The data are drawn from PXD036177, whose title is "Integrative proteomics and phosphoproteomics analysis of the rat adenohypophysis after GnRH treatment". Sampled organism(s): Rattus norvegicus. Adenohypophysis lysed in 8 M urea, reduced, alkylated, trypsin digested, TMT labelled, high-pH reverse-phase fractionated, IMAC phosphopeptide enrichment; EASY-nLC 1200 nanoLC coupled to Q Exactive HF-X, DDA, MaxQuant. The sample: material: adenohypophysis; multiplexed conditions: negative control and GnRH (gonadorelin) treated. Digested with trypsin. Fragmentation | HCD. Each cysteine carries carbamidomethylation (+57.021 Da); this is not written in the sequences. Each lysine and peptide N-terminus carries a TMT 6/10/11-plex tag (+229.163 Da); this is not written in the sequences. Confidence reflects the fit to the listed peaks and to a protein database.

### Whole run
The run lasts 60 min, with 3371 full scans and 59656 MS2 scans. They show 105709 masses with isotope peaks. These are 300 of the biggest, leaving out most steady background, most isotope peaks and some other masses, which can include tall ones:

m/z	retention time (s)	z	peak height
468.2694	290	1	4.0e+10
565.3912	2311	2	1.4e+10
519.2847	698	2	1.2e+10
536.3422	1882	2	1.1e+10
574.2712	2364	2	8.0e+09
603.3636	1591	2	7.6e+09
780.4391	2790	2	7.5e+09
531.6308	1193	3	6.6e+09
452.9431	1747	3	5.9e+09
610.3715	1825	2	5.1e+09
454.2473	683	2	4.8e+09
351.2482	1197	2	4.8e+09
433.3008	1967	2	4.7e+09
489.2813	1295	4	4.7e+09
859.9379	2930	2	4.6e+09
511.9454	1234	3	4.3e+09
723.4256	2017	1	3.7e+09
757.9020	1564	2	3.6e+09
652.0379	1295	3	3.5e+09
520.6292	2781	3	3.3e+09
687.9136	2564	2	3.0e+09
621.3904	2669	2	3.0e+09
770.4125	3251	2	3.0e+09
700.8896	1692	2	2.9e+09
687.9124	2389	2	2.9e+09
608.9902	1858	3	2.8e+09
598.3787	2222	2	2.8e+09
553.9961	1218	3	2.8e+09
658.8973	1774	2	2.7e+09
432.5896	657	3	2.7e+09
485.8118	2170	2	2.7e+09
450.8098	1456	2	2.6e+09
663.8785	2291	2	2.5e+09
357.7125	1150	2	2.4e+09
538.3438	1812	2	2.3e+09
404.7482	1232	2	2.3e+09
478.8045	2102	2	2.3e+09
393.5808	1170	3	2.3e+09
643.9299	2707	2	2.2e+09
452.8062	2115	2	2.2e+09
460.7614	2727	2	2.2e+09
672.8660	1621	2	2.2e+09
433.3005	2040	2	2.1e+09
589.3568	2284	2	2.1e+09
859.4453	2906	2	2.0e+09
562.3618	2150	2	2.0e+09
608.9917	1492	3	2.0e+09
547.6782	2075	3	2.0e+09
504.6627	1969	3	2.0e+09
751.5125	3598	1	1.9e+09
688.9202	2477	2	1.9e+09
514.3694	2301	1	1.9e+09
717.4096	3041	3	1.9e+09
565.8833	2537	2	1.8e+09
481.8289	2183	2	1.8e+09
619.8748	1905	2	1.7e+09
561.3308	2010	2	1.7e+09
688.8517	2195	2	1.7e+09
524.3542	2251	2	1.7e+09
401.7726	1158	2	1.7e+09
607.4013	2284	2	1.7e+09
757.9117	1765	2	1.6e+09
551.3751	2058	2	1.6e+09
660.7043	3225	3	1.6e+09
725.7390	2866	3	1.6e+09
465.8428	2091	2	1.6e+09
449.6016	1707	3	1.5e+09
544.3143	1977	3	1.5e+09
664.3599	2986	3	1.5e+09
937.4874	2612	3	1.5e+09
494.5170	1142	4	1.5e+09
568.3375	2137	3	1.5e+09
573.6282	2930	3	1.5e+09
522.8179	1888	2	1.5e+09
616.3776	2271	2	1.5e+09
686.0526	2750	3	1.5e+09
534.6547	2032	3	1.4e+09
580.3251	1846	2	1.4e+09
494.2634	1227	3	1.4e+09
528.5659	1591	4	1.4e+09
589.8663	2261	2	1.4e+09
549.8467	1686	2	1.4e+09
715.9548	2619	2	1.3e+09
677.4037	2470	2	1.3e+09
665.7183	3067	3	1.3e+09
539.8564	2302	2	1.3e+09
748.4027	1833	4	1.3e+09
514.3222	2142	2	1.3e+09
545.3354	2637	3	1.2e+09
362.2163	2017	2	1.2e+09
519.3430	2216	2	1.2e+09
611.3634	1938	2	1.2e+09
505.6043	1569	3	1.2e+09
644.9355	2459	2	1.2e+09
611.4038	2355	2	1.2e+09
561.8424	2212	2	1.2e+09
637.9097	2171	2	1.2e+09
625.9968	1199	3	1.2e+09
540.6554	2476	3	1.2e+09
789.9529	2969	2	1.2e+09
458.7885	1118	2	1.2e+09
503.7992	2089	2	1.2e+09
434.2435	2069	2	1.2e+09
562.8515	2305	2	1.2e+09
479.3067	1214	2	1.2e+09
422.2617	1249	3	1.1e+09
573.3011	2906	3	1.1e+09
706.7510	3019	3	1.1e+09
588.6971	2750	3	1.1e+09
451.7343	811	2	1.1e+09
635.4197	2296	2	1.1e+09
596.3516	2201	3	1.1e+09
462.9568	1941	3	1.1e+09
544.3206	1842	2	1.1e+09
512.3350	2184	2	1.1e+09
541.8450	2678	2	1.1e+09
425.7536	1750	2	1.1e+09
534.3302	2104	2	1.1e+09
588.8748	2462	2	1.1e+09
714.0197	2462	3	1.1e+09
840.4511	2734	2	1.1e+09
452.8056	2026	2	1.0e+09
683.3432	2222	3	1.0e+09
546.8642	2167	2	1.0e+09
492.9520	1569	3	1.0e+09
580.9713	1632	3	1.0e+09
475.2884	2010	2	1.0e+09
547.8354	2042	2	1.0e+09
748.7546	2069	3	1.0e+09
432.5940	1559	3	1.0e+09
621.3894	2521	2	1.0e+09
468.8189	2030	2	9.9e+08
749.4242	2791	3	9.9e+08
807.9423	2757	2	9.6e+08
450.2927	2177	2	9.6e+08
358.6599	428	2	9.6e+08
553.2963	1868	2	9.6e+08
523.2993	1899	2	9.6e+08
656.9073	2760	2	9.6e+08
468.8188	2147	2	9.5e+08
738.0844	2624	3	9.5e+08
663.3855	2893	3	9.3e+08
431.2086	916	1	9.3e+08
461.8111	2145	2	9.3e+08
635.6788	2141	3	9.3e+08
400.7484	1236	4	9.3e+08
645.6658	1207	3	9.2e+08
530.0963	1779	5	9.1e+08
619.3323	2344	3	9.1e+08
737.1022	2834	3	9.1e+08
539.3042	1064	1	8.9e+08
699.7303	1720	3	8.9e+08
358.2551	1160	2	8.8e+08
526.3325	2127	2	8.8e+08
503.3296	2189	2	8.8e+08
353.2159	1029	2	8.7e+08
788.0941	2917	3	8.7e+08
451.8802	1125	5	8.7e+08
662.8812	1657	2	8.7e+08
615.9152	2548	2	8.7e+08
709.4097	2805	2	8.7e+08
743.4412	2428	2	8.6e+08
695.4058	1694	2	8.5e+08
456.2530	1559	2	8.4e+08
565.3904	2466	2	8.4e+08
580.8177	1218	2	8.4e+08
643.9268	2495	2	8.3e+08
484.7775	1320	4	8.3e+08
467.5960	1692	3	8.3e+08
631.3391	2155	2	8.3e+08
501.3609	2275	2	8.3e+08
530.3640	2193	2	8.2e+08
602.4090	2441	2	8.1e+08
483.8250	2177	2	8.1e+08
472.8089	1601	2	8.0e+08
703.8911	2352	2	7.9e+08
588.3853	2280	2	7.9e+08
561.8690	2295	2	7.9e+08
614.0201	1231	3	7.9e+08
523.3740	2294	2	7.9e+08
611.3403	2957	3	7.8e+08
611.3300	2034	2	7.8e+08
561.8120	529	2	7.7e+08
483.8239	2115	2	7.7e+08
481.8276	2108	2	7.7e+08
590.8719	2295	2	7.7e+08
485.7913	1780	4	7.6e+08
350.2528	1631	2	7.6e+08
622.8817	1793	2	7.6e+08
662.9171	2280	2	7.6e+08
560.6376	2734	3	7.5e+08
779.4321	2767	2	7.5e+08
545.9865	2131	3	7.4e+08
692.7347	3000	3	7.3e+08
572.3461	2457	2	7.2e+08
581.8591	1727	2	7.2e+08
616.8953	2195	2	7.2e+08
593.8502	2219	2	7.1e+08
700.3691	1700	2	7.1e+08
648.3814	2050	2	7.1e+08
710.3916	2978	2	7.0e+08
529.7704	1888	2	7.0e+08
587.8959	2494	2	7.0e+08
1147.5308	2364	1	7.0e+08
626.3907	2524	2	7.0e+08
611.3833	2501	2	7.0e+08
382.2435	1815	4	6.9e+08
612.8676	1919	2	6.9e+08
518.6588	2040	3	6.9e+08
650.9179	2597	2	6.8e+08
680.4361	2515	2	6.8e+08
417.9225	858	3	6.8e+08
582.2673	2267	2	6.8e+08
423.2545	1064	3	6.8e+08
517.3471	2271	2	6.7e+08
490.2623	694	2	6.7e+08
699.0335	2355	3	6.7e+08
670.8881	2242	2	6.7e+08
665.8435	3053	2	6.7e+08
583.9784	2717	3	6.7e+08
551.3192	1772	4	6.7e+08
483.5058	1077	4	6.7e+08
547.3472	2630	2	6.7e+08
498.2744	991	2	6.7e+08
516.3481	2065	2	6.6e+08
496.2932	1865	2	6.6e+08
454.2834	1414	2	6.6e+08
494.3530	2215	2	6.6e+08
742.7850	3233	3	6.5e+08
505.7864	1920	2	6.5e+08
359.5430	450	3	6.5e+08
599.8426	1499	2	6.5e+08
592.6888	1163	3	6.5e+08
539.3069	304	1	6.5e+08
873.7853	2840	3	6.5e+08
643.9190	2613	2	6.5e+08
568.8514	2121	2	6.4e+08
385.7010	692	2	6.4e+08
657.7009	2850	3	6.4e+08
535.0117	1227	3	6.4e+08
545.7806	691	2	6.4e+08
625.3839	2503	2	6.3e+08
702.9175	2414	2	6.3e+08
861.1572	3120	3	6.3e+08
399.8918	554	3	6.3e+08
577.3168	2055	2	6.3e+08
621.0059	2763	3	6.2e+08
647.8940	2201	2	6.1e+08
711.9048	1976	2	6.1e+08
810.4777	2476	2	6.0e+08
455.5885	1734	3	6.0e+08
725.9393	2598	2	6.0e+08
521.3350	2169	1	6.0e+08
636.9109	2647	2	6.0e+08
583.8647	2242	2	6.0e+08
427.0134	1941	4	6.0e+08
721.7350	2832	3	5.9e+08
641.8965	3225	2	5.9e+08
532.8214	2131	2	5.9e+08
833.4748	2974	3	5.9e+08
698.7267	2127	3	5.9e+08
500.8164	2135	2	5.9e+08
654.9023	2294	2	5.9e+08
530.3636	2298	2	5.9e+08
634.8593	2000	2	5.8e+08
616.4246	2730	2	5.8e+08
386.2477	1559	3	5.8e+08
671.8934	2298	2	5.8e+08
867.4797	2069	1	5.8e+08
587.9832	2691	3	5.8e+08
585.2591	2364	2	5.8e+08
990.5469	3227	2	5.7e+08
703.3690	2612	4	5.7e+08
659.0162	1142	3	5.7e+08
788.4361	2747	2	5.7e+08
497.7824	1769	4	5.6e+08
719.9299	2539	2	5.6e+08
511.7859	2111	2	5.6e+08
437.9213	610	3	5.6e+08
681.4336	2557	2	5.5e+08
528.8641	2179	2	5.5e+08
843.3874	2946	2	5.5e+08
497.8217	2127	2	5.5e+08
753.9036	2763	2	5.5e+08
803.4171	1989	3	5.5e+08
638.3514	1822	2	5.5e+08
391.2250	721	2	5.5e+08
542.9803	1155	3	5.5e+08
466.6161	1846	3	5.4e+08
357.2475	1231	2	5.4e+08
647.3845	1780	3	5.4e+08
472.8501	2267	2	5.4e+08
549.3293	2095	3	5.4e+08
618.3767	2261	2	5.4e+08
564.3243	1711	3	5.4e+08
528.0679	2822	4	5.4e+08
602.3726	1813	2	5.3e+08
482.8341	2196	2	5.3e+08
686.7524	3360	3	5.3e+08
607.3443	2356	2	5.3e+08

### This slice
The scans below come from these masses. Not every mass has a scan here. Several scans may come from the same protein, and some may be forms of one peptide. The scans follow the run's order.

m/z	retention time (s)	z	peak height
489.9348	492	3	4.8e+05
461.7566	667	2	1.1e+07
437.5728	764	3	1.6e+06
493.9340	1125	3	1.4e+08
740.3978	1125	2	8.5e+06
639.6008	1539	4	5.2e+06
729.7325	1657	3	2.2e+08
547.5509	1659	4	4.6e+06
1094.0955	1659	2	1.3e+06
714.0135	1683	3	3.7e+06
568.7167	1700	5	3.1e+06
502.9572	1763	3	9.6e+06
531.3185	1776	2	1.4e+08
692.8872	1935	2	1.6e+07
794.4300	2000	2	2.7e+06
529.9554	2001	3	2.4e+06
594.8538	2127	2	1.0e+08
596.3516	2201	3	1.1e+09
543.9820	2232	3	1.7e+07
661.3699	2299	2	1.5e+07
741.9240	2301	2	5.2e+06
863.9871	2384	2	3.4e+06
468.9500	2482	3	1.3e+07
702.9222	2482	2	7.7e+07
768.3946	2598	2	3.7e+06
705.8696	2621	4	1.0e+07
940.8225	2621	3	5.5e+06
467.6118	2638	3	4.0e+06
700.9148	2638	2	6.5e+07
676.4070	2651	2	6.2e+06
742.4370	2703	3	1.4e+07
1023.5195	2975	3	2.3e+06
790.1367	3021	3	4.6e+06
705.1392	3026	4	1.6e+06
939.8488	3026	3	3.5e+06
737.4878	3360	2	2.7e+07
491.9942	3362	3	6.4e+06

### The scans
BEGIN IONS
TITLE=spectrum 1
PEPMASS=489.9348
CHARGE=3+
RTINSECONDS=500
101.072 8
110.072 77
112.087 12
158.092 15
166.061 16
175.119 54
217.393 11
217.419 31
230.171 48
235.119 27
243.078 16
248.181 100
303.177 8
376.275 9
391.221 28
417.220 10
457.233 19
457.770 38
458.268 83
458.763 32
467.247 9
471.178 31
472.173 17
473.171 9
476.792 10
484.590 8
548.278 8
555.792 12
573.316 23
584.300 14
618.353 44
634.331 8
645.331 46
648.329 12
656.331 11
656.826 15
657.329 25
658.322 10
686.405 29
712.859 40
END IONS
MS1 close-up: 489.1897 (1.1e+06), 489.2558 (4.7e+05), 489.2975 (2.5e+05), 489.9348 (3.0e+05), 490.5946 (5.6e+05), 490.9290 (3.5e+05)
ID: QSQLHPSSAQR
Posterior probability: 99%
Protein: Adenomatous polyposis coli protein (Apc, P70478)
Peak annotations: 175.119 y1; 303.177 y2; 548.278 y5; 645.331 y6; 555.792 y10^2; 573.316 b3; 686.405 b4; 158.092 y1-NH3; 101.072 Q immonium; 110.072 H immonium; 112.087 R-NH3 immonium; 230.171 whole tag

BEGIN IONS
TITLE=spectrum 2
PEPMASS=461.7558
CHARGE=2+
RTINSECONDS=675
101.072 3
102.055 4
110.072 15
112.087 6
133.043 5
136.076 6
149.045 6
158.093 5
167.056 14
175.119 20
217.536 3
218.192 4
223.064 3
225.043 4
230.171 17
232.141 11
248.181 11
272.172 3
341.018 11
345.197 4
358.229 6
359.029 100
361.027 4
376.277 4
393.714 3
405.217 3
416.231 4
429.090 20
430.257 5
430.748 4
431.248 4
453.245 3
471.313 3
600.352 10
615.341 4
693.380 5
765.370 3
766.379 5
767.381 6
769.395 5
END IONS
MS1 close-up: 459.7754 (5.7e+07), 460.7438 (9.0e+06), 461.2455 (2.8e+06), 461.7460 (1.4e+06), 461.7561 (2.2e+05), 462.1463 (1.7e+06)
ID: none found

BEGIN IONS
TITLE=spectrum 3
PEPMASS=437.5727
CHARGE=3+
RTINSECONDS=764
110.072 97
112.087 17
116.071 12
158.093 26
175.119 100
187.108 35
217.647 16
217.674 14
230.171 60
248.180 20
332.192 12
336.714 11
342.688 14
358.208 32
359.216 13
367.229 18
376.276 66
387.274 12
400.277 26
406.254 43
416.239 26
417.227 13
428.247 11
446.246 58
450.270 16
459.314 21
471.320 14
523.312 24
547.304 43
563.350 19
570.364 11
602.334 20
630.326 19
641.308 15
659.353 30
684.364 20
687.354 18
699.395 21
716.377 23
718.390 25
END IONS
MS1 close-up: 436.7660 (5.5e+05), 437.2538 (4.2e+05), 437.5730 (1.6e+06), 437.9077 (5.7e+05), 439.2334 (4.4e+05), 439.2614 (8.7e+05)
ID: HM(+15.99)LHCLVR
Posterior probability: 85%
Other contenders: ESPSGTM(+15.99)K (5%)
The evidence is split between these peptides.
Protein: Translation initiation factor eIF2B subunit delta (Eif2b4, Q63186)
Peak annotations for the first candidate: 175.119 y1; 387.274 y3; 547.304 y4; 684.364 y5; 342.688 y5^2; 367.229 b1; 158.093 y1-NH3; 450.270 b2-CH4SO; 563.350 b3-CH4SO; 416.239 prec-CH4SO^3; 110.072 H immonium; 112.087 R-NH3 immonium; 230.171 whole tag

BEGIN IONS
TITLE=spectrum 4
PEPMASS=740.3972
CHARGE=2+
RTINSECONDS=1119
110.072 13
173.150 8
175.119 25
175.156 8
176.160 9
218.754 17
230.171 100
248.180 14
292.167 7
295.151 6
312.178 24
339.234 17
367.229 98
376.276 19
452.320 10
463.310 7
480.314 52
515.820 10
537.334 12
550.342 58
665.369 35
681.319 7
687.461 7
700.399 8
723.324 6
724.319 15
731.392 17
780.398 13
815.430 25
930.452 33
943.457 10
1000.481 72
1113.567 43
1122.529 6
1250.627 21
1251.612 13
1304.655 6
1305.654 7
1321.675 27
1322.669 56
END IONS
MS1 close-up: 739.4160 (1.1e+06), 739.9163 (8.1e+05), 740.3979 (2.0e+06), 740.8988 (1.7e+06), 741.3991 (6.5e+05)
ID: HIGYDDSSK
Posterior probability: 99%
Protein: S-adenosylmethionine synthase (rCG_56483, A6IAC1)
Peak annotations: 376.276 y1; 463.310 y2; 550.342 y3; 665.369 y4; 780.398 y5; 943.457 y6; 1000.481 y7; 1113.567 y8; 367.229 b1; 480.314 b2; 537.334 b3; 700.399 b4; 815.430 b5; 930.452 b6; 339.234 a1; 452.320 a2; 731.392 prec-H2O^2; 110.072 H immonium; 230.171 whole tag

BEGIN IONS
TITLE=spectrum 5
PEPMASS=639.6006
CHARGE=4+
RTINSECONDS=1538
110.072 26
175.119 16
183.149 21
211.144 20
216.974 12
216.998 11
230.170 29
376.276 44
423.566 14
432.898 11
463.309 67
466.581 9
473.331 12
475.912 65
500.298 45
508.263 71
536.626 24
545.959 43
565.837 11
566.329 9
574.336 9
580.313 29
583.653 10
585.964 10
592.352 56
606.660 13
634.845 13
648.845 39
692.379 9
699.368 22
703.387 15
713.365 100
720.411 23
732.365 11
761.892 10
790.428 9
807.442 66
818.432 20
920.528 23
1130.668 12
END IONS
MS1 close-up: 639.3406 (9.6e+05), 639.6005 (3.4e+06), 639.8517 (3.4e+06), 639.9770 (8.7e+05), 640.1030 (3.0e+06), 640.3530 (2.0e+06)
ID: EKAPDCHEPLLSQESK
Posterior probability: 99%
Protein: Leucine-rich repeat-containing protein 42 (Lrrc42, Q4KM95)
Peak annotations: 376.276 y1; 463.309 y2; 592.352 y3; 720.411 y4; 807.442 y5; 920.528 y6; 1130.668 y8; 565.837 y8^2; 500.298 b5^2; 580.313 b6^2; 648.845 b7^2; 432.898 b7^3; 713.365 b8^2; 475.912 b8^3; 761.892 b9^2; 508.263 b9^3; 818.432 b10^2; 545.959 b10^3; 583.653 b11^3; 574.336 y3-H2O; 703.387 y4-NH3; 183.149 internal PL-CO; 211.144 internal PL; 110.072 H immonium; 230.170 whole tag

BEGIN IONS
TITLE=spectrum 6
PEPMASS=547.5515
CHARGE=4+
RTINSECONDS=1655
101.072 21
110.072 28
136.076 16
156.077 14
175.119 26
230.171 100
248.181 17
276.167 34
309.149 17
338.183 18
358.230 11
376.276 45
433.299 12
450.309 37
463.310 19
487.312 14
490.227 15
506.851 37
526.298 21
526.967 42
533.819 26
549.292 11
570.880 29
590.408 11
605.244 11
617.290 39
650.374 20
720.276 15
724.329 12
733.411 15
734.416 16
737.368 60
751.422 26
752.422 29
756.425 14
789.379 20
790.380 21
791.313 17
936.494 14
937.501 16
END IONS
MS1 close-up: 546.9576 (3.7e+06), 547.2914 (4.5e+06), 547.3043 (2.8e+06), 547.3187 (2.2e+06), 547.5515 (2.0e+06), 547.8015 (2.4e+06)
ID: KIQALQQQADDAEDR
Posterior probability: 99%
Protein: Tropomyosin alpha-4 chain (Tpm4, P09495)
Peak annotations: 175.119 y1; 490.227 y4; 720.276 y6; 791.313 y7; 450.309 b4^2; 506.851 b5^2; 570.880 b6^2; 101.072 Q immonium; 230.171 whole tag
Apparently also in the isolation window: TVGYTVTAPEDTR [z=3] - 276.167 y2; 487.312 b3; 617.290 y5; 650.374 b4; 751.422 b5; 789.379 y7

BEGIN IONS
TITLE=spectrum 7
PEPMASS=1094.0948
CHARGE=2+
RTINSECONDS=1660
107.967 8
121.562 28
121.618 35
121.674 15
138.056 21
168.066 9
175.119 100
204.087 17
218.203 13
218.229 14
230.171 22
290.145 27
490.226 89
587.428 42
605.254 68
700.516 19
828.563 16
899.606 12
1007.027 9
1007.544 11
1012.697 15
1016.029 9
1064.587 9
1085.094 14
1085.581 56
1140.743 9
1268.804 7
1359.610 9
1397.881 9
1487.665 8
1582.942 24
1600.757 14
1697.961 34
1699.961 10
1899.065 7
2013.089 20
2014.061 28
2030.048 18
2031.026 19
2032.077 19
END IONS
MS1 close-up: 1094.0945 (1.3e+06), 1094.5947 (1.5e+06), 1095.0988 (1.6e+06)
ID: KIQALQQQADDAEDR
Posterior probability: 99%
Protein: Tropomyosin alpha-4 chain (Tpm4, P09495)
Peak annotations: 175.119 y1; 290.145 y2; 490.226 y4; 605.254 y5; 1359.610 y12; 1487.665 y13; 1600.757 y14; 587.428 b1; 700.516 b2; 828.563 b3; 899.606 b4; 1012.697 b5; 1140.743 b6; 1268.804 b7; 1582.942 b10; 1697.961 b11; 2013.089 b14; 1007.027 b14^2; 1085.094 prec-H2O^2; 1085.581 prec-NH3^2; 230.171 whole tag

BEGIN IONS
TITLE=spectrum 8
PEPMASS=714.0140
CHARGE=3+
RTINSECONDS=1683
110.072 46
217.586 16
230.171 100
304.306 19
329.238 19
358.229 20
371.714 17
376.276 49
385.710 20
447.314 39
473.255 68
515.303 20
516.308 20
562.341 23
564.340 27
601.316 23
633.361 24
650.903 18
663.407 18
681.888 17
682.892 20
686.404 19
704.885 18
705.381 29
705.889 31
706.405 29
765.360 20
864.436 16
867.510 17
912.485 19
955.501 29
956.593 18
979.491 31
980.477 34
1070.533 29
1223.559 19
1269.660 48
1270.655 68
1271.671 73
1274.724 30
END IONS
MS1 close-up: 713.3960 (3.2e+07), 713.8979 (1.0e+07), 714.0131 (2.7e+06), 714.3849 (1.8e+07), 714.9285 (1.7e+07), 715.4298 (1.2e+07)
ID: FQQHFGQQECVSPYR
Posterior probability: 55%
Protein: Adenomatous polyposis coli protein (Apc, P70478), if the peptide is right
Peak annotations: 1223.559 y10; 633.361 b3; 385.710 b4^2; 110.072 H immonium; 230.171 whole tag
Apparently also in the isolation window: QDYEVGMK [z=2] - 376.276 y1; 473.255 b2; 564.340 y3; 663.407 y4; 765.360 b4; 864.436 b5; 1070.533 y7

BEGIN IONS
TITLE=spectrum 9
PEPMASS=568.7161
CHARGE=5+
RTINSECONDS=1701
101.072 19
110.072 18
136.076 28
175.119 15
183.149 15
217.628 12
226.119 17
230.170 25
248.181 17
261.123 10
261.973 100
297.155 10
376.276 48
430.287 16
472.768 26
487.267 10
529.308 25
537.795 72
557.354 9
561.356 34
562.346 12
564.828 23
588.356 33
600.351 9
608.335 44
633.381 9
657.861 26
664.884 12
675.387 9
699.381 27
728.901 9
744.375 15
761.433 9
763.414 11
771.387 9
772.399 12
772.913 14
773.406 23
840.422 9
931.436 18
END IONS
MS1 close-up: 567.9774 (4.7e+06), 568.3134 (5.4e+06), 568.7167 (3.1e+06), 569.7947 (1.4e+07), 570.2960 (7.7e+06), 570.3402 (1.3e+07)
ID: KEESPGELQSVSPQPAQPDK via the M+1 peak
Posterior probability: 75%
Protein: GPRIN family member 3 (Gprin3, A0ABK0LZG4), if the peptide is right
Peak annotations: 376.276 y1; 588.356 y3; 608.335 b7^2; 664.884 b8^2; 728.901 b9^2; 699.381 y4-NH3; 763.414 b10-H2O^2; 297.155 internal QPA; 101.072 Q immonium; 230.170 whole tag

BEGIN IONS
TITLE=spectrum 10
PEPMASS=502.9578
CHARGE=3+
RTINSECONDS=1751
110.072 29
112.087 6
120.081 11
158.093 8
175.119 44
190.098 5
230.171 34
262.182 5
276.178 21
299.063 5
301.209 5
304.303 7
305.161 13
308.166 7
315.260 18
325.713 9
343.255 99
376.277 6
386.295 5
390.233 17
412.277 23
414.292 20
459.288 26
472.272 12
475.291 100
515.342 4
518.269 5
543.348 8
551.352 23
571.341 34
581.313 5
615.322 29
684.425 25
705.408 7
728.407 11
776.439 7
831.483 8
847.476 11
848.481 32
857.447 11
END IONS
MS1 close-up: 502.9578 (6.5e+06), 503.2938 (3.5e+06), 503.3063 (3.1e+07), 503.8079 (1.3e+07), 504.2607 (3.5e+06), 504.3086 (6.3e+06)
ID: ALHVELPSQQR
Posterior probability: 99%
Protein: Similar to UV radiation resistance associated, isoform CRA_d (Uvrag, A6I6F4)
Peak annotations: 175.119 y1; 518.269 y4; 615.322 y5; 308.166 y5^2; 728.407 y6; 857.447 y7; 301.209 b1; 414.292 b2; 551.352 b3; 276.178 b3^2; 325.713 b4^2; 390.233 b5^2; 158.093 y1-NH3; 386.295 a2; 110.072 H immonium; 112.087 R-NH3 immonium; 230.171 whole tag

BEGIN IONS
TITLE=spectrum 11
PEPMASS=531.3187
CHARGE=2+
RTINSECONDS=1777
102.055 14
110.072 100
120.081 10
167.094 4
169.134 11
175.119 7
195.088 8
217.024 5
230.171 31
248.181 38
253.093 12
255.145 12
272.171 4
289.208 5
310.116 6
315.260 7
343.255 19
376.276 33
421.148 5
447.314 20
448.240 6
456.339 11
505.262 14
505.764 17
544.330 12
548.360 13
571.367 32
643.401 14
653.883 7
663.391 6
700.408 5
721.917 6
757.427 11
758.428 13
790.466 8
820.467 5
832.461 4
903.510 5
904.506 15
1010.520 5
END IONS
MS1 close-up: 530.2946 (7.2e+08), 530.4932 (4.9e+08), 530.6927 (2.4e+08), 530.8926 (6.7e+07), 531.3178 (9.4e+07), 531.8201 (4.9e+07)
ID: SVQVFPR
Posterior probability: 90%
Protein: Beta-hexosaminidase subunit beta (Hexb, Q6AXR4)
Peak annotations: 175.119 y1; 272.171 y2; 544.330 b3; 643.401 b4; 790.466 b5; 255.145 y2-NH3; 289.208 a1; 120.081 F immonium; 230.171 whole tag

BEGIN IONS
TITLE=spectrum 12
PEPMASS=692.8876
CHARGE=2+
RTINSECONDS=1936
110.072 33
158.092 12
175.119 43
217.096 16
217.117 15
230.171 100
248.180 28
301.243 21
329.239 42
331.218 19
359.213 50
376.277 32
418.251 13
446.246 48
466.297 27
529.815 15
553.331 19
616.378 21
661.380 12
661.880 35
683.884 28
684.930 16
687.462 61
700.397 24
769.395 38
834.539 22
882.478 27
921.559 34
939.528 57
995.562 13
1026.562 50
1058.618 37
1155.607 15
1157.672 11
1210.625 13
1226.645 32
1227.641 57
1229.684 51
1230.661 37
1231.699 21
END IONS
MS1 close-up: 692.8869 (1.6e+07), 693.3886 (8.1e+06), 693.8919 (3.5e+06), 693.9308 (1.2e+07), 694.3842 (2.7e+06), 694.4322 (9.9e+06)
ID: ESPPEILSGAR
Posterior probability: 99%
Protein: Protein phosphatase 1, regulatory subunit 3F (Ppp1r3f, A0A8I6AHW4)
Peak annotations: 175.119 y1; 616.378 y6; 939.528 y9; 1026.562 y10; 359.213 b1; 446.246 b2; 769.395 b5; 882.478 b6; 995.562 b7; 158.092 y1-NH3; 331.218 a1; 418.251 a2; 683.884 prec-H2O^2; 230.171 whole tag

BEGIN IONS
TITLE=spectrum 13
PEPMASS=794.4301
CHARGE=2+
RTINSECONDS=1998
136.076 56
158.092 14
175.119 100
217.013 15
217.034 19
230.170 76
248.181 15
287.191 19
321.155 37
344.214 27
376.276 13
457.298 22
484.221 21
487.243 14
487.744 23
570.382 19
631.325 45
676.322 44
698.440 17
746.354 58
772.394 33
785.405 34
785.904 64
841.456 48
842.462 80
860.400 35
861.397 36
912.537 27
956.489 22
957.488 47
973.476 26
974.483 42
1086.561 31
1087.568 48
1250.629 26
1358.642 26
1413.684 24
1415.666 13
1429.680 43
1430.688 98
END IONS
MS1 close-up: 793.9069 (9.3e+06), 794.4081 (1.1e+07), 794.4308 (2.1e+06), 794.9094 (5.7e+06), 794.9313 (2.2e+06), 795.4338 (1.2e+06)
ID: NLLQVDQNCVR
Posterior probability: 99%
Protein: Similar to UV radiation resistance associated, isoform CRA_d (Uvrag, A6I6F4)
Peak annotations: 175.119 y1; 676.322 y5; 344.214 b1; 457.298 b2; 570.382 b3; 698.440 b4; 912.537 b6; 158.092 y1-NH3; 230.170 whole tag
Apparently also in the isolation window: GTQDDNLLYYR [z=2] - 631.325 b4; 746.354 b5; 841.456 y6; 860.400 b6; 956.489 y7; 973.476 b7; 1086.561 b8

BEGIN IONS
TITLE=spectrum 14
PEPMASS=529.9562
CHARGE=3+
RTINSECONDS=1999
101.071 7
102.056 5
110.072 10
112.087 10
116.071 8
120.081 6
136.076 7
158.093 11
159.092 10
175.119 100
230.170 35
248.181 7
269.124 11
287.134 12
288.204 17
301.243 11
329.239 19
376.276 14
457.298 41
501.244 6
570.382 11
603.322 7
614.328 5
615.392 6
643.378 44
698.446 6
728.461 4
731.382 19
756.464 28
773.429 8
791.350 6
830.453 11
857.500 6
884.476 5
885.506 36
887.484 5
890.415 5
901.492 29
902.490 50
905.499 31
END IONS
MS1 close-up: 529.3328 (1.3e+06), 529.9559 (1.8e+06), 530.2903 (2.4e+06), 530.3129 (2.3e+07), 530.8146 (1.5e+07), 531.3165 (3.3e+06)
Same neutral mass as scan 13, in a different charge state and at about the same time. Recurring here: that scan's b2, b3, b4 and y1.
ID: NLLQVDQNCVR
Posterior probability: 98%
Protein: Similar to UV radiation resistance associated, isoform CRA_d (Uvrag, A6I6F4)
Peak annotations: 175.119 y1; 791.350 y6; 890.415 y7; 457.298 b2; 570.382 b3; 698.446 b4; 158.093 y1-NH3; 101.071 Q immonium; 112.087 R-NH3 immonium; 230.170 whole tag

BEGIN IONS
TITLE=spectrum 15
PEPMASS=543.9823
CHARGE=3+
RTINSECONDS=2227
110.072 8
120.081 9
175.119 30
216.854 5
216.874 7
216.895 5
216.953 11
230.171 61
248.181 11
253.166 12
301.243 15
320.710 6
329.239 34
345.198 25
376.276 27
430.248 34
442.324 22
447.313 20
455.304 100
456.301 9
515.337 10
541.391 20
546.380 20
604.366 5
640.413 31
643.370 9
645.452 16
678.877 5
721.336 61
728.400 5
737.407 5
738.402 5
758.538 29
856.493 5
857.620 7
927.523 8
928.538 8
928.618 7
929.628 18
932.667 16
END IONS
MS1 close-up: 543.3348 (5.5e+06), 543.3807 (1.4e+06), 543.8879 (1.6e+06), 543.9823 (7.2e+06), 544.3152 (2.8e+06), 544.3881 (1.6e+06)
ID: N(+0.98)NFDLRPGVIVR
Posterior probability: 60%
Protein: S-adenosylmethionine synthase (rCG_56483, A6IAC1), if the peptide is right
Peak annotations: 175.119 y1; 640.413 y6; 320.710 y6^2; 455.304 y8^2; 643.370 y11^2; 345.198 b1; 721.336 b4; 678.877 b10^2; 120.081 F immonium; 230.171 whole tag

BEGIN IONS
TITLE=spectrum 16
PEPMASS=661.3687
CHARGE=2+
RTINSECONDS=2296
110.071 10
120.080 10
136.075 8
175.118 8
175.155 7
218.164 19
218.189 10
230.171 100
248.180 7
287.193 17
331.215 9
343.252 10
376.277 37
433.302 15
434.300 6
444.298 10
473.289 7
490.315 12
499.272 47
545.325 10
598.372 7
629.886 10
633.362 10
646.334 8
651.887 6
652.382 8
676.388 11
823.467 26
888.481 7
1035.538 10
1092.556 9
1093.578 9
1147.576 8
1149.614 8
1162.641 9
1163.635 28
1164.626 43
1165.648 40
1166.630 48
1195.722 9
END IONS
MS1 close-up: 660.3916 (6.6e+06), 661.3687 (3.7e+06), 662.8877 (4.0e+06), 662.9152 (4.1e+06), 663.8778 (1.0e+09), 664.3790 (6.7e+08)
ID: GPDFWNK
Posterior probability: 99%
Protein: Ufm1-specific protease 2 (Ufsp2, Q5XIB4)
Peak annotations: 376.277 y1; 490.315 y2; 676.388 y3; 823.467 y4; 1035.538 y6; 287.193 b1; 499.272 b3; 646.334 b4; 473.289 y2-NH3; 120.080 F immonium; 230.171 whole tag

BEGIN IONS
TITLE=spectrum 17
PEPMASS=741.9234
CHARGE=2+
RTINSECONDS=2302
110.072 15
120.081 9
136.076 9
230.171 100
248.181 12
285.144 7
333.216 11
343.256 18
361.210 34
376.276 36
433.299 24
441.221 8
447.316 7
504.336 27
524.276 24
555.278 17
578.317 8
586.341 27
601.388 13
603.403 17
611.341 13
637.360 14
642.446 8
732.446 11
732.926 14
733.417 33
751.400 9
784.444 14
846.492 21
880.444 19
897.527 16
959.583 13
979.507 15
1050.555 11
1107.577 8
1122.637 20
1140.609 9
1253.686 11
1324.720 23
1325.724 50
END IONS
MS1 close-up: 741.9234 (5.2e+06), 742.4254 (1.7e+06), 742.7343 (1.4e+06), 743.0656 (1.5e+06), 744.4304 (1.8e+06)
ID: MYLNEVAGK
Posterior probability: 99%
Protein: Argininosuccinate synthase (Ass1, P09034)
Peak annotations: 376.276 y1; 433.299 y2; 504.336 y3; 603.403 y4; 732.446 y5; 846.492 y6; 959.583 y7; 1122.637 y8; 361.210 b1; 524.276 b2; 637.360 b3; 751.400 b4; 880.444 b5; 979.507 b6; 1050.555 b7; 1107.577 b8; 333.216 a1; 732.926 prec-H2O^2; 733.417 prec-NH3^2; 136.076 Y immonium; 230.171 whole tag

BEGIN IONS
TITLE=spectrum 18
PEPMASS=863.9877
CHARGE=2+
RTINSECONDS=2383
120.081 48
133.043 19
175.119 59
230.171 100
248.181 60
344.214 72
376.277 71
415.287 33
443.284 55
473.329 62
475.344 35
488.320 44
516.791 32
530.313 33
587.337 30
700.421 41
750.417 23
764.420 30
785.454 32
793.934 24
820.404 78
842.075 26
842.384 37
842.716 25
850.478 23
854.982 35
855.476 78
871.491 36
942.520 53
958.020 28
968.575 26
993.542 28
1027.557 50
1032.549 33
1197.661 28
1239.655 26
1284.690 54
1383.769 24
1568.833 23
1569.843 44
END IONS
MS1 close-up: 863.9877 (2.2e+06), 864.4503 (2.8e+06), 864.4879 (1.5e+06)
ID: NVSGIGNAPAELSLR
Posterior probability: 99%
Protein: GPRIN family member 3 (Gprin3, A0ABK0LZG4)
Peak annotations: 175.119 y1; 488.320 y4; 785.454 y7; 1027.557 y10; 1197.661 y12; 1284.690 y13; 1383.769 y14; 344.214 b1; 443.284 b2; 530.313 b3; 587.337 b4; 700.421 b5; 871.491 b7; 942.520 b8; 1239.655 b11; 415.287 a2; 854.982 prec-H2O^2; 855.476 prec-NH3^2; 230.171 whole tag

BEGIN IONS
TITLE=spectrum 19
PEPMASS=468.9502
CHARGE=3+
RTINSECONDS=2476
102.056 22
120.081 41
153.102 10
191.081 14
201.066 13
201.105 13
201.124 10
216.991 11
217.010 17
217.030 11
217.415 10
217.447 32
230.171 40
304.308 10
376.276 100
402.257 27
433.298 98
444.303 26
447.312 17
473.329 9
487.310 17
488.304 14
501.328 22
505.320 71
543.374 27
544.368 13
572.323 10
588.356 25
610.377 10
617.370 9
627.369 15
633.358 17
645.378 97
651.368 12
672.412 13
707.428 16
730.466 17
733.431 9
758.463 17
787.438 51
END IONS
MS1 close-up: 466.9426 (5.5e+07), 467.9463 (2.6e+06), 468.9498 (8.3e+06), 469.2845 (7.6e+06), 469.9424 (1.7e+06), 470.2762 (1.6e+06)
ID: LTVEDLEK
Posterior probability: 99%
Protein: Microtubule-associated protein RP/EB family member 1 (Mapre1, Q66HR2)
Peak annotations: 376.276 y1; 505.320 y2; 733.431 y4; 444.303 b2; 543.374 b3; 672.412 b4; 787.438 b5; 487.310 y2-H2O; 102.056 E immonium; 230.171 whole tag

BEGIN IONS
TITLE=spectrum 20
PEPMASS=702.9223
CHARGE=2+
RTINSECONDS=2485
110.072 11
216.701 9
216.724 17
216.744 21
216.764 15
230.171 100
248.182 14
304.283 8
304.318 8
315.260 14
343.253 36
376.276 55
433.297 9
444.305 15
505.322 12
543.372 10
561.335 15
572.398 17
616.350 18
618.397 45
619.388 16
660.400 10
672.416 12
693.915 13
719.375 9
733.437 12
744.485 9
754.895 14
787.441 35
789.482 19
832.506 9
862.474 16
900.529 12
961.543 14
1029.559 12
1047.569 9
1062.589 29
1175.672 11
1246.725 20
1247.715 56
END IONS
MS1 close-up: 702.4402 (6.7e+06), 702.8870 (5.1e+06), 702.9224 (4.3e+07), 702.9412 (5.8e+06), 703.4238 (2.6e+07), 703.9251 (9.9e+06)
Same neutral mass as scan 19, in a different charge state and at about the same time. Shared peaks include scan 19's b2, b3, b4, b5, y1, y2 and y4.
ID: LTVEDLEK
Posterior probability: 99%
Protein: Microtubule-associated protein RP/EB family member 1 (Mapre1, Q66HR2)
Peak annotations: 376.276 y1; 505.322 y2; 618.397 y3; 733.437 y4; 862.474 y5; 961.543 y6; 1062.589 y7; 343.253 b1; 444.305 b2; 543.372 b3; 672.416 b4; 787.441 b5; 900.529 b6; 1029.559 b7; 315.260 a1; 693.915 prec-H2O^2; 230.171 whole tag

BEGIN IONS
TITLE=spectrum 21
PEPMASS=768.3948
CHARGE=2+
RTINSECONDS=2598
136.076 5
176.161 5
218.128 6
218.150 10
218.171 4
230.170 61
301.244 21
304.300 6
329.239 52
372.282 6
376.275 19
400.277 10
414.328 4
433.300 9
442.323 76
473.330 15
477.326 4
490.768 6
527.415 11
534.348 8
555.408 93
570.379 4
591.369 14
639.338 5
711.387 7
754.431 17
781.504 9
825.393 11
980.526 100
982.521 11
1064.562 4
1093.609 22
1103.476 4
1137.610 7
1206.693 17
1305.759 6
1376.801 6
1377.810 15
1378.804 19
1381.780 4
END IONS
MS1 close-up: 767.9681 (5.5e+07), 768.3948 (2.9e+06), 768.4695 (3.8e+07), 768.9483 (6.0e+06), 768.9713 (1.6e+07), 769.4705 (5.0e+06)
ID: FFDAN(+0.98)YDGK
Posterior probability: 50%
Protein: Microtubule-associated protein RP/EB family member 1 (Mapre1, Q66HR2) (or a close relative), if the peptide is right
Peak annotations: 376.275 y1; 433.300 y2; 711.387 y4; 639.338 b3; 825.393 b5; 1103.476 b7; 136.076 Y immonium; 230.170 whole tag

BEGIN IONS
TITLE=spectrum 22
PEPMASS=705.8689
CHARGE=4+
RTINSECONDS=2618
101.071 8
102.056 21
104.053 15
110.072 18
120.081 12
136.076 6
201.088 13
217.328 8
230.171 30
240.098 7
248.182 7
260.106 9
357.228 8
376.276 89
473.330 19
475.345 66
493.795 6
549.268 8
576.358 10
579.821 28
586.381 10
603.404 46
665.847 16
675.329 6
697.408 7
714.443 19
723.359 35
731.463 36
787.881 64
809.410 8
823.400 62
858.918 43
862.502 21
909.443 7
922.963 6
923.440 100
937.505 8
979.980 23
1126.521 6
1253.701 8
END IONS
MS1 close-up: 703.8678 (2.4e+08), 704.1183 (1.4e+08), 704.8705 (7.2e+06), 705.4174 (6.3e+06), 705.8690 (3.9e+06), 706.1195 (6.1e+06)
ID: KNPGMGN(+0.98)GDDEAAELMQQVK
Posterior probability: 90%
Protein: Microtubule-associated protein RP/EB family member 1 (Mapre1, Q66HR2)
Peak annotations: 376.276 y1; 475.345 y2; 603.404 y3; 731.463 y4; 862.502 y5; 493.795 b5^2; 579.821 b7^2; 665.847 b9^2; 723.359 b10^2; 787.881 b11^2; 823.400 b12^2; 858.918 b13^2; 923.440 b14^2; 979.980 b15^2; 586.381 y3-NH3; 201.088 internal EA; 260.106 internal MQ; 101.071 Q immonium; 102.056 E immonium; 104.053 M immonium; 230.171 whole tag

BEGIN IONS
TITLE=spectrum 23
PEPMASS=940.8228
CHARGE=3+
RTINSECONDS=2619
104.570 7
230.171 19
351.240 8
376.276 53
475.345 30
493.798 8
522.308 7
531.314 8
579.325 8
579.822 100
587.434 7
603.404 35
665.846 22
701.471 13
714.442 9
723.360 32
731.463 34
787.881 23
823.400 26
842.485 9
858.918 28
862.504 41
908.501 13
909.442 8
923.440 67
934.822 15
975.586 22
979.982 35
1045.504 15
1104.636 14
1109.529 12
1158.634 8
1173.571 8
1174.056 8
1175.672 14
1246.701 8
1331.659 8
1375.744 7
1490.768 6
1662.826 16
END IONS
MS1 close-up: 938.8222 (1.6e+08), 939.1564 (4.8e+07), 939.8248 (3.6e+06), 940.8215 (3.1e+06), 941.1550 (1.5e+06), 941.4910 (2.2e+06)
Same neutral mass as scan 22, in a different charge state and at about the same time. Shared peaks include that scan's b13^2, b14^2, b15^2, y1, y2, y3, y4 and y5.
ID: KNPGMGN(+0.98)GDDEAAELMQQVK
Posterior probability: 99%
Protein: Microtubule-associated protein RP/EB family member 1 (Mapre1, Q66HR2)
Peak annotations: 376.276 y1; 475.345 y2; 603.404 y3; 731.463 y4; 862.504 y5; 975.586 y6; 1104.636 y7; 1175.672 y8; 1246.701 y9; 1375.744 y10; 1490.768 y11; 1662.826 y13; 587.434 b1; 701.471 b2; 351.240 b2^2; 493.798 b5^2; 522.308 b6^2; 1158.634 b7; 579.822 b7^2; 665.846 b9^2; 723.360 b10^2; 787.881 b11^2; 823.400 b12^2; 858.918 b13^2; 923.440 b14^2; 979.982 b15^2; 1045.504 b16^2; 1109.529 b17^2; 1173.571 b18^2; 714.442 y4-NH3; 934.822 prec-H2O^3; 230.171 whole tag

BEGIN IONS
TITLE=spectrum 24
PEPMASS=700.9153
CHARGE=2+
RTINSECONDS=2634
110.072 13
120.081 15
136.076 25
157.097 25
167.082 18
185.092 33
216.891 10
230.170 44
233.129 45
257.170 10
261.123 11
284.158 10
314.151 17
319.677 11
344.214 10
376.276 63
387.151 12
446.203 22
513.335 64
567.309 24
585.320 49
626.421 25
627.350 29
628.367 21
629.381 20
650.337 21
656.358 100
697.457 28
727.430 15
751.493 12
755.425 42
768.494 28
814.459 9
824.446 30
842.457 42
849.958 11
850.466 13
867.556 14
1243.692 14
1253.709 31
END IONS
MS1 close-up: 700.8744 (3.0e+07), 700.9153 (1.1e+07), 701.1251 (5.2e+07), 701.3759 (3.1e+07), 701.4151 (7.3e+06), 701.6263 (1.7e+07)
ID: GTFDIYVK
Posterior probability: 60%
Other contenders: ASSTQAIHK (10%)
The evidence is split between these peptides.
Protein: cAMP-dependent protein kinase type II-beta regulatory subunit (Prkar2b, P12369), if the peptide is right
Peak annotations for the first candidate: 376.276 y1; 751.493 y4; 650.337 b4; 120.081 F immonium; 136.076 Y immonium; 230.170 whole tag

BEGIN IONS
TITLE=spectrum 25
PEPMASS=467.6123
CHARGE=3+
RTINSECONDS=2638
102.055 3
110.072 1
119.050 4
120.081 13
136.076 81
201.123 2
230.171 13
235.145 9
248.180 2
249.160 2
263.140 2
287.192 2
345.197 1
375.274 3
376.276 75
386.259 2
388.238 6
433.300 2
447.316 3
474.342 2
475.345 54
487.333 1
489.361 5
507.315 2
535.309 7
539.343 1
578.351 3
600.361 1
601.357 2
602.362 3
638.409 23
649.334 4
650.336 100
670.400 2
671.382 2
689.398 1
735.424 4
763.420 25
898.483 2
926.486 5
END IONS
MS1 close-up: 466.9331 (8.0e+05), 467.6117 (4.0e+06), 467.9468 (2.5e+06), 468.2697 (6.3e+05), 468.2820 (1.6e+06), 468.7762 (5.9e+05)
ID: GTFDIYVK
Posterior probability: 99%
Protein: cAMP-dependent protein kinase type II-beta regulatory subunit (Prkar2b, P12369)
Peak annotations: 376.276 y1; 475.345 y2; 638.409 y3; 287.192 b1; 388.238 b2; 535.309 b3; 650.336 b4; 763.420 b5; 926.486 b6; 507.315 a3; 735.424 a5; 898.483 a6; 235.145 internal YV-CO; 263.140 internal YV; 120.081 F immonium; 136.076 Y immonium; 230.171 whole tag

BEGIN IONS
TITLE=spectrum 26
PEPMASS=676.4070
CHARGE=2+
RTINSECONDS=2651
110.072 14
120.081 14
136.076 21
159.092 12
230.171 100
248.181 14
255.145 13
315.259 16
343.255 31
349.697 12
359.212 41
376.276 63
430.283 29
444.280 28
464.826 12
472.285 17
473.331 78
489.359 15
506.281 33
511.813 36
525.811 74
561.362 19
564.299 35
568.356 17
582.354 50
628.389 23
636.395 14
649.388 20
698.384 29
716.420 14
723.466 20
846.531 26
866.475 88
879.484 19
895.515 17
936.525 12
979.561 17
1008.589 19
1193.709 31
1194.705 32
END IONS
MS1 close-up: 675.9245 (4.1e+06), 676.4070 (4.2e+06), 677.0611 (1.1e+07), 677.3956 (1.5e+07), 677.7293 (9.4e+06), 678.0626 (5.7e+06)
ID: EFPLYPK
Posterior probability: 99%
Protein: Similar to UV radiation resistance associated, isoform CRA_d (Uvrag, A6I6F4)
Peak annotations: 376.276 y1; 473.331 y2; 636.395 y3; 846.531 y5; 359.212 b1; 506.281 b2; 716.420 b4; 879.484 b5; 120.081 F immonium; 136.076 Y immonium; 230.171 whole tag
Apparently also in the isolation window: IIGDAYLK [z=2] - 489.359 y2; 628.389 b4; 723.466 y4; 895.515 y6; 1008.589 y7

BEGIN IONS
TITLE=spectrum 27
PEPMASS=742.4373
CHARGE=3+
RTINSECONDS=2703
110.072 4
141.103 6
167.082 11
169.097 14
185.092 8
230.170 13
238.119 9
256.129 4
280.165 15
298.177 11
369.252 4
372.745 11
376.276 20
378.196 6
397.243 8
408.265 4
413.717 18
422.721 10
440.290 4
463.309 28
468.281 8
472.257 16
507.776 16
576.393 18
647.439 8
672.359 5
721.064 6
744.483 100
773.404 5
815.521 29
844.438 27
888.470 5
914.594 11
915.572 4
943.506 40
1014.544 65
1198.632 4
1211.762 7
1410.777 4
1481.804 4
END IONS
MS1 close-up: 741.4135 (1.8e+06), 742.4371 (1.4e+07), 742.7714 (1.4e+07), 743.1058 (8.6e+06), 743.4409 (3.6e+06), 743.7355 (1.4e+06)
ID: QGQETAVAPSLVAPALSK
Posterior probability: 99%
Protein: Microtubule-associated protein RP/EB family member 1 (Mapre1, Q66HR2)
Peak annotations: 376.276 y1; 463.309 y2; 576.393 y3; 647.439 y4; 744.483 y5; 372.745 y5^2; 815.521 y6; 408.265 y6^2; 914.594 y7; 1211.762 y10; 672.359 b4; 773.404 b5; 844.438 b6; 943.506 b7; 1014.544 b8; 1198.632 b10; 1410.777 b12; 1481.804 b13; 397.243 b2-H2O; 141.103 internal AP-CO; 167.082 internal PS-H2O; 169.097 internal AP; 185.092 internal PS; 238.119 internal APS-H2O; 256.129 internal APS; 280.165 internal PSL-H2O; 298.177 internal PSL; 468.281 internal PSLVA; 230.170 whole tag

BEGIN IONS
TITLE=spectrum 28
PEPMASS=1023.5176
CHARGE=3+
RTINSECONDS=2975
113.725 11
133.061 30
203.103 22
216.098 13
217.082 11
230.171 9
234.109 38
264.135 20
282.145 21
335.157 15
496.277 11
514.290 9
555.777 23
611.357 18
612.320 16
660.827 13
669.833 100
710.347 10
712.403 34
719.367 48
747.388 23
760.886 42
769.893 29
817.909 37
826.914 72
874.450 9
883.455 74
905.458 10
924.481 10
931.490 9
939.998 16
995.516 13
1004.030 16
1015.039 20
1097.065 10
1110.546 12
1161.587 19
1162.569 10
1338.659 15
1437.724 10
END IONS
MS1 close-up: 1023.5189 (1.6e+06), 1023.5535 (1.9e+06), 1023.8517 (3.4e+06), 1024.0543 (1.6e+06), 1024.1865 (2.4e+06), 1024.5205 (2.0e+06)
ID: MIHTPDADLDVTNILQADEPTTLTTN
Posterior probability: 99%
Protein: Aminoacyl tRNA synthase complex-interacting multifunctional protein 2 (Aimp2, Q32PX2)
Peak annotations: 133.061 y1; 234.109 y2; 335.157 y3; 747.388 y7; 611.357 b3; 712.403 b4; 924.481 b6; 995.516 b7; 1110.546 b8; 555.777 b8^2; 612.320 b9^2; 1338.659 b10; 669.833 b10^2; 1437.724 b11; 719.367 b11^2; 769.893 b12^2; 826.914 b13^2; 883.455 b14^2; 939.998 b15^2; 1004.030 b16^2; 1097.065 b18^2; 1161.587 b19^2; 216.098 y2-H2O; 217.082 y2-NH3; 660.827 b10-H2O^2; 760.886 b12-H2O^2; 817.909 b13-H2O^2; 874.450 b14-H2O^2; 931.490 b15-NH3^2; 203.103 internal TT; 514.290 internal PTTLT; 230.171 whole tag

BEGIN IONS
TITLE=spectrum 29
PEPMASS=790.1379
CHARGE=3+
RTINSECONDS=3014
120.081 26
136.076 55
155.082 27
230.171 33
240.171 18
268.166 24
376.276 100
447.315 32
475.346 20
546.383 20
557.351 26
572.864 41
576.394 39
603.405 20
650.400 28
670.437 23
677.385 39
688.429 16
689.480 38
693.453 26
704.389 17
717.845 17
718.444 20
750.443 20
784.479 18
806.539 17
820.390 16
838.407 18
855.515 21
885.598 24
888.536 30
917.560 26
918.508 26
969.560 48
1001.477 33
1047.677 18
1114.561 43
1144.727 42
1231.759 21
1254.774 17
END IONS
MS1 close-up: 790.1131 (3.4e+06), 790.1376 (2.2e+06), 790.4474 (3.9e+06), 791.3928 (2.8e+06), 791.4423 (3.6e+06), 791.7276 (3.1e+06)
ID: DIVINANPASPPLSLLVLHR
Posterior probability: 90%
Protein: Aminoacyl tRNA synthase complex-interacting multifunctional protein 2 (Aimp2, Q32PX2)
Peak annotations: 1047.677 y9; 1144.727 y10; 572.864 y10^2; 1231.759 y11; 557.351 b3; 670.437 b4; 784.479 b5; 855.515 b6; 969.560 b7; 230.171 whole tag
Apparently also in the isolation window: ILYMM(+15.99)DEINNPVLTVK [z=3] - 376.276 y1; 475.346 y2; 576.394 y3; 689.480 y4; 750.443 b4; 885.598 y6

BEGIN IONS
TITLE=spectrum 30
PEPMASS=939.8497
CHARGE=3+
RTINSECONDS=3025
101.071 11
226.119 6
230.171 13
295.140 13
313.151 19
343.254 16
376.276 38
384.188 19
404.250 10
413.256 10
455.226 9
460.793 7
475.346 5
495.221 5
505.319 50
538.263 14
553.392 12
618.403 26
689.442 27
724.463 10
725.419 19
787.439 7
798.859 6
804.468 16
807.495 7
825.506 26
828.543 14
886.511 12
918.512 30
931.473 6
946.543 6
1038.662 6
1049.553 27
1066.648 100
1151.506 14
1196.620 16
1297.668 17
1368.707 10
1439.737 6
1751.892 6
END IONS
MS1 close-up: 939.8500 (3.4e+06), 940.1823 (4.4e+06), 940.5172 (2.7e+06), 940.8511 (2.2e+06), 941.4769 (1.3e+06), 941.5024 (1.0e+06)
ID: LPIGNTIQPSQAATFMNDAIEK
Posterior probability: 99%
Protein: U4/U6 small nuclear ribonucleoprotein Prp3 (Prpf3, A0A8I6GK69)
Peak annotations: 376.276 y1; 505.319 y2; 618.403 y3; 689.442 y4; 804.468 y5; 918.512 y6; 1049.553 y7; 1196.620 y8; 1297.668 y9; 1368.707 y10; 1439.737 y11; 1751.892 y14; 343.254 b1; 553.392 b3; 724.463 b5; 825.506 b6; 1066.648 b8; 787.439 y5-NH3; 931.473 y15-H2O^2; 807.495 b6-H2O; 226.119 internal QP; 295.140 internal QPS-H2O; 313.151 internal QPS; 384.188 internal PSQA; 455.226 internal PSQAA; 101.071 Q immonium; 230.171 whole tag

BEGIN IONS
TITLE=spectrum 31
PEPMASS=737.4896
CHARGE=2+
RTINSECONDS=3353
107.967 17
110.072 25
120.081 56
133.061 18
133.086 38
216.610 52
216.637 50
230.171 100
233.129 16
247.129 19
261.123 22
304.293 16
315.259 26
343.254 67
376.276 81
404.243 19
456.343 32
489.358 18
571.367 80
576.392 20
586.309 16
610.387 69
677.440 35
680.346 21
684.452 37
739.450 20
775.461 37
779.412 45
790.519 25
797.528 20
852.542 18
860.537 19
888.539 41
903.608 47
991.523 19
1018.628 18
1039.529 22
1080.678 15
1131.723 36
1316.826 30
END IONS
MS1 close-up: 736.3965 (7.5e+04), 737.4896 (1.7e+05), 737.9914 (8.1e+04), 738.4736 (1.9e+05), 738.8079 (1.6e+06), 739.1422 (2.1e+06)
ID: ILDIITSLK
Posterior probability: 99%
Protein: Beta-hexosaminidase subunit beta (Hexb, Q6AXR4)
Peak annotations: 376.276 y1; 489.358 y2; 576.392 y3; 677.440 y4; 790.519 y5; 903.608 y6; 1018.628 y7; 1131.723 y8; 343.254 b1; 456.343 b2; 571.367 b3; 684.452 b4; 797.528 b5; 1080.678 b8-H2O; 315.259 a1; 230.171 whole tag

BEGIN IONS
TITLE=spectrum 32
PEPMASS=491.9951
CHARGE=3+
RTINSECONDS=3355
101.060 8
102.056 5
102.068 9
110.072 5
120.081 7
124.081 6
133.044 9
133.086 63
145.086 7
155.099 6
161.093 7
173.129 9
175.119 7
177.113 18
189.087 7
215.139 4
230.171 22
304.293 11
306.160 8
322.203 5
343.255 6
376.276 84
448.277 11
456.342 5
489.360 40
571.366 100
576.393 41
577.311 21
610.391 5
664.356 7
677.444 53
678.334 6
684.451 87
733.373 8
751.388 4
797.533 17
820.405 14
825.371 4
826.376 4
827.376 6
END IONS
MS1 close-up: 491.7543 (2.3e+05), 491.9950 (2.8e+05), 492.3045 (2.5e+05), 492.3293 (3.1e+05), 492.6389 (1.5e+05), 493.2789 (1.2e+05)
The same neutral mass as scan 31, in a different charge state and at about the same time. Recurring here: that scan's b2, b3, b4, b5, y1, y2, y3 and y4.
ID: ILDIITSLK
Posterior probability: 99%
Protein: Beta-hexosaminidase subunit beta (Hexb, Q6AXR4)
Peak annotations: 376.276 y1; 489.360 y2; 576.393 y3; 677.444 y4; 343.255 b1; 456.342 b2; 571.366 b3; 684.451 b4; 797.533 b5; 161.093 internal TS-CO; 189.087 internal TS; 215.139 internal IT; 230.171 whole tag

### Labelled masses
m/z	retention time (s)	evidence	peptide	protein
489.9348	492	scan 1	QSQLHPSSAQR	Apc
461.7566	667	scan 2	no label	-
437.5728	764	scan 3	HM(+15.99)LHCLVR	Eif2b4
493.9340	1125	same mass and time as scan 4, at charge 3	HIGYDDSSK	S-adenosylmethionine synthase (A6IAC1)
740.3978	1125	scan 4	HIGYDDSSK	S-adenosylmethionine synthase (A6IAC1)
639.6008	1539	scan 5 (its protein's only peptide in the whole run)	EKAPDCHEPLLSQESK	Lrrc42 (rests on one peptide)
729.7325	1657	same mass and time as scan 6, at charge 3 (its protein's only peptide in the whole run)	KIQALQQQADDAEDR	Tpm4 (rests on one peptide)
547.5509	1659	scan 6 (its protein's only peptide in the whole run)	KIQALQQQADDAEDR	Tpm4 (rests on one peptide)
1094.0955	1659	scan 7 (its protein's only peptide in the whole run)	KIQALQQQADDAEDR	Tpm4 (rests on one peptide)
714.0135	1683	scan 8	FQQHFGQQECVSPYR (uncertain)	Apc, if the peptide is right
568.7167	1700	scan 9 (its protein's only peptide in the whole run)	KEESPGELQSVSPQPAQPDK via the M+1 peak (uncertain)	Gprin3, if the peptide is right (rests on one peptide)
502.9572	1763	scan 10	ALHVELPSQQR	Uvrag
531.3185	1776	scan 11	SVQVFPR	Hexb
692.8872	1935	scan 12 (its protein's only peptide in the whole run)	ESPPEILSGAR	Ppp1r3f (rests on one peptide)
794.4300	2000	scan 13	NLLQVDQNCVR	Uvrag
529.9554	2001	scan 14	NLLQVDQNCVR	Uvrag
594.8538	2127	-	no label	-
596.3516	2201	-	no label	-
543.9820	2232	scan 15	N(+0.98)NFDLRPGVIVR (uncertain)	S-adenosylmethionine synthase (A6IAC1), if the peptide is right
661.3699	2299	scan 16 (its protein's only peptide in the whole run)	GPDFWNK	Ufsp2 (rests on one peptide)
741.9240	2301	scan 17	MYLNEVAGK	Ass1
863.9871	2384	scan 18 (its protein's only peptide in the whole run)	NVSGIGNAPAELSLR	Gprin3 (rests on one peptide)
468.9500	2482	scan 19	LTVEDLEK	Mapre1
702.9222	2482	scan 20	LTVEDLEK	Mapre1
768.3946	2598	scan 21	FFDAN(+0.98)YDGK (only a guess)	Mapre1 (or a close relative), if the peptide is right
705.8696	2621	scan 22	KNPGMGN(+0.98)GDDEAAELMQQVK	Mapre1
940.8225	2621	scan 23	KNPGMGN(+0.98)GDDEAAELMQQVK	Mapre1
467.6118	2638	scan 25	GTFDIYVK	Prkar2b
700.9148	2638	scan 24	GTFDIYVK (uncertain)	Prkar2b, if the peptide is right
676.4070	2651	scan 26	EFPLYPK	Uvrag
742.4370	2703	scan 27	QGQETAVAPSLVAPALSK	Mapre1
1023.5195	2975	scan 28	MIHTPDADLDVTNILQADEPTTLTTN	Aimp2
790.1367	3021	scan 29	DIVINANPASPPLSLLVLHR	Aimp2
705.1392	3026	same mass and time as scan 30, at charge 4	LPIGNTIQPSQAATFMNDAIEK	Prpf3
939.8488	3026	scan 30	LPIGNTIQPSQAATFMNDAIEK	Prpf3
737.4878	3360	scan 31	ILDIITSLK	Hexb
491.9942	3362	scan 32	ILDIITSLK	Hexb

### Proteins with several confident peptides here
- Scans 10, 13, 14 and 26: 3 peptides of Similar to UV radiation resistance associated, isoform CRA_d (Uvrag, A6I6F4). These scans cover residues 30-40, 177-187 and 408-414 of its 698 residues.
- Scans 11, 31 and 32: 2 peptides of Beta-hexosaminidase subunit beta (Hexb, Q6AXR4). These scans cover residues 40-46 and 369-377 of its 537 residues.
- Scans 19, 20, 22, 23 and 27: 3 peptides of Microtubule-associated protein RP/EB family member 1 (Mapre1, Q66HR2). These scans cover residues 131-148, 182-201 and 205-212 of its 268 residues. Scan 21 may belong here too.
- Scans 28 and 29: 2 peptides of Aminoacyl tRNA synthase complex-interacting multifunctional protein 2 (Aimp2, Q32PX2). These scans cover residues 79-104 and 121-140 of its 320 residues.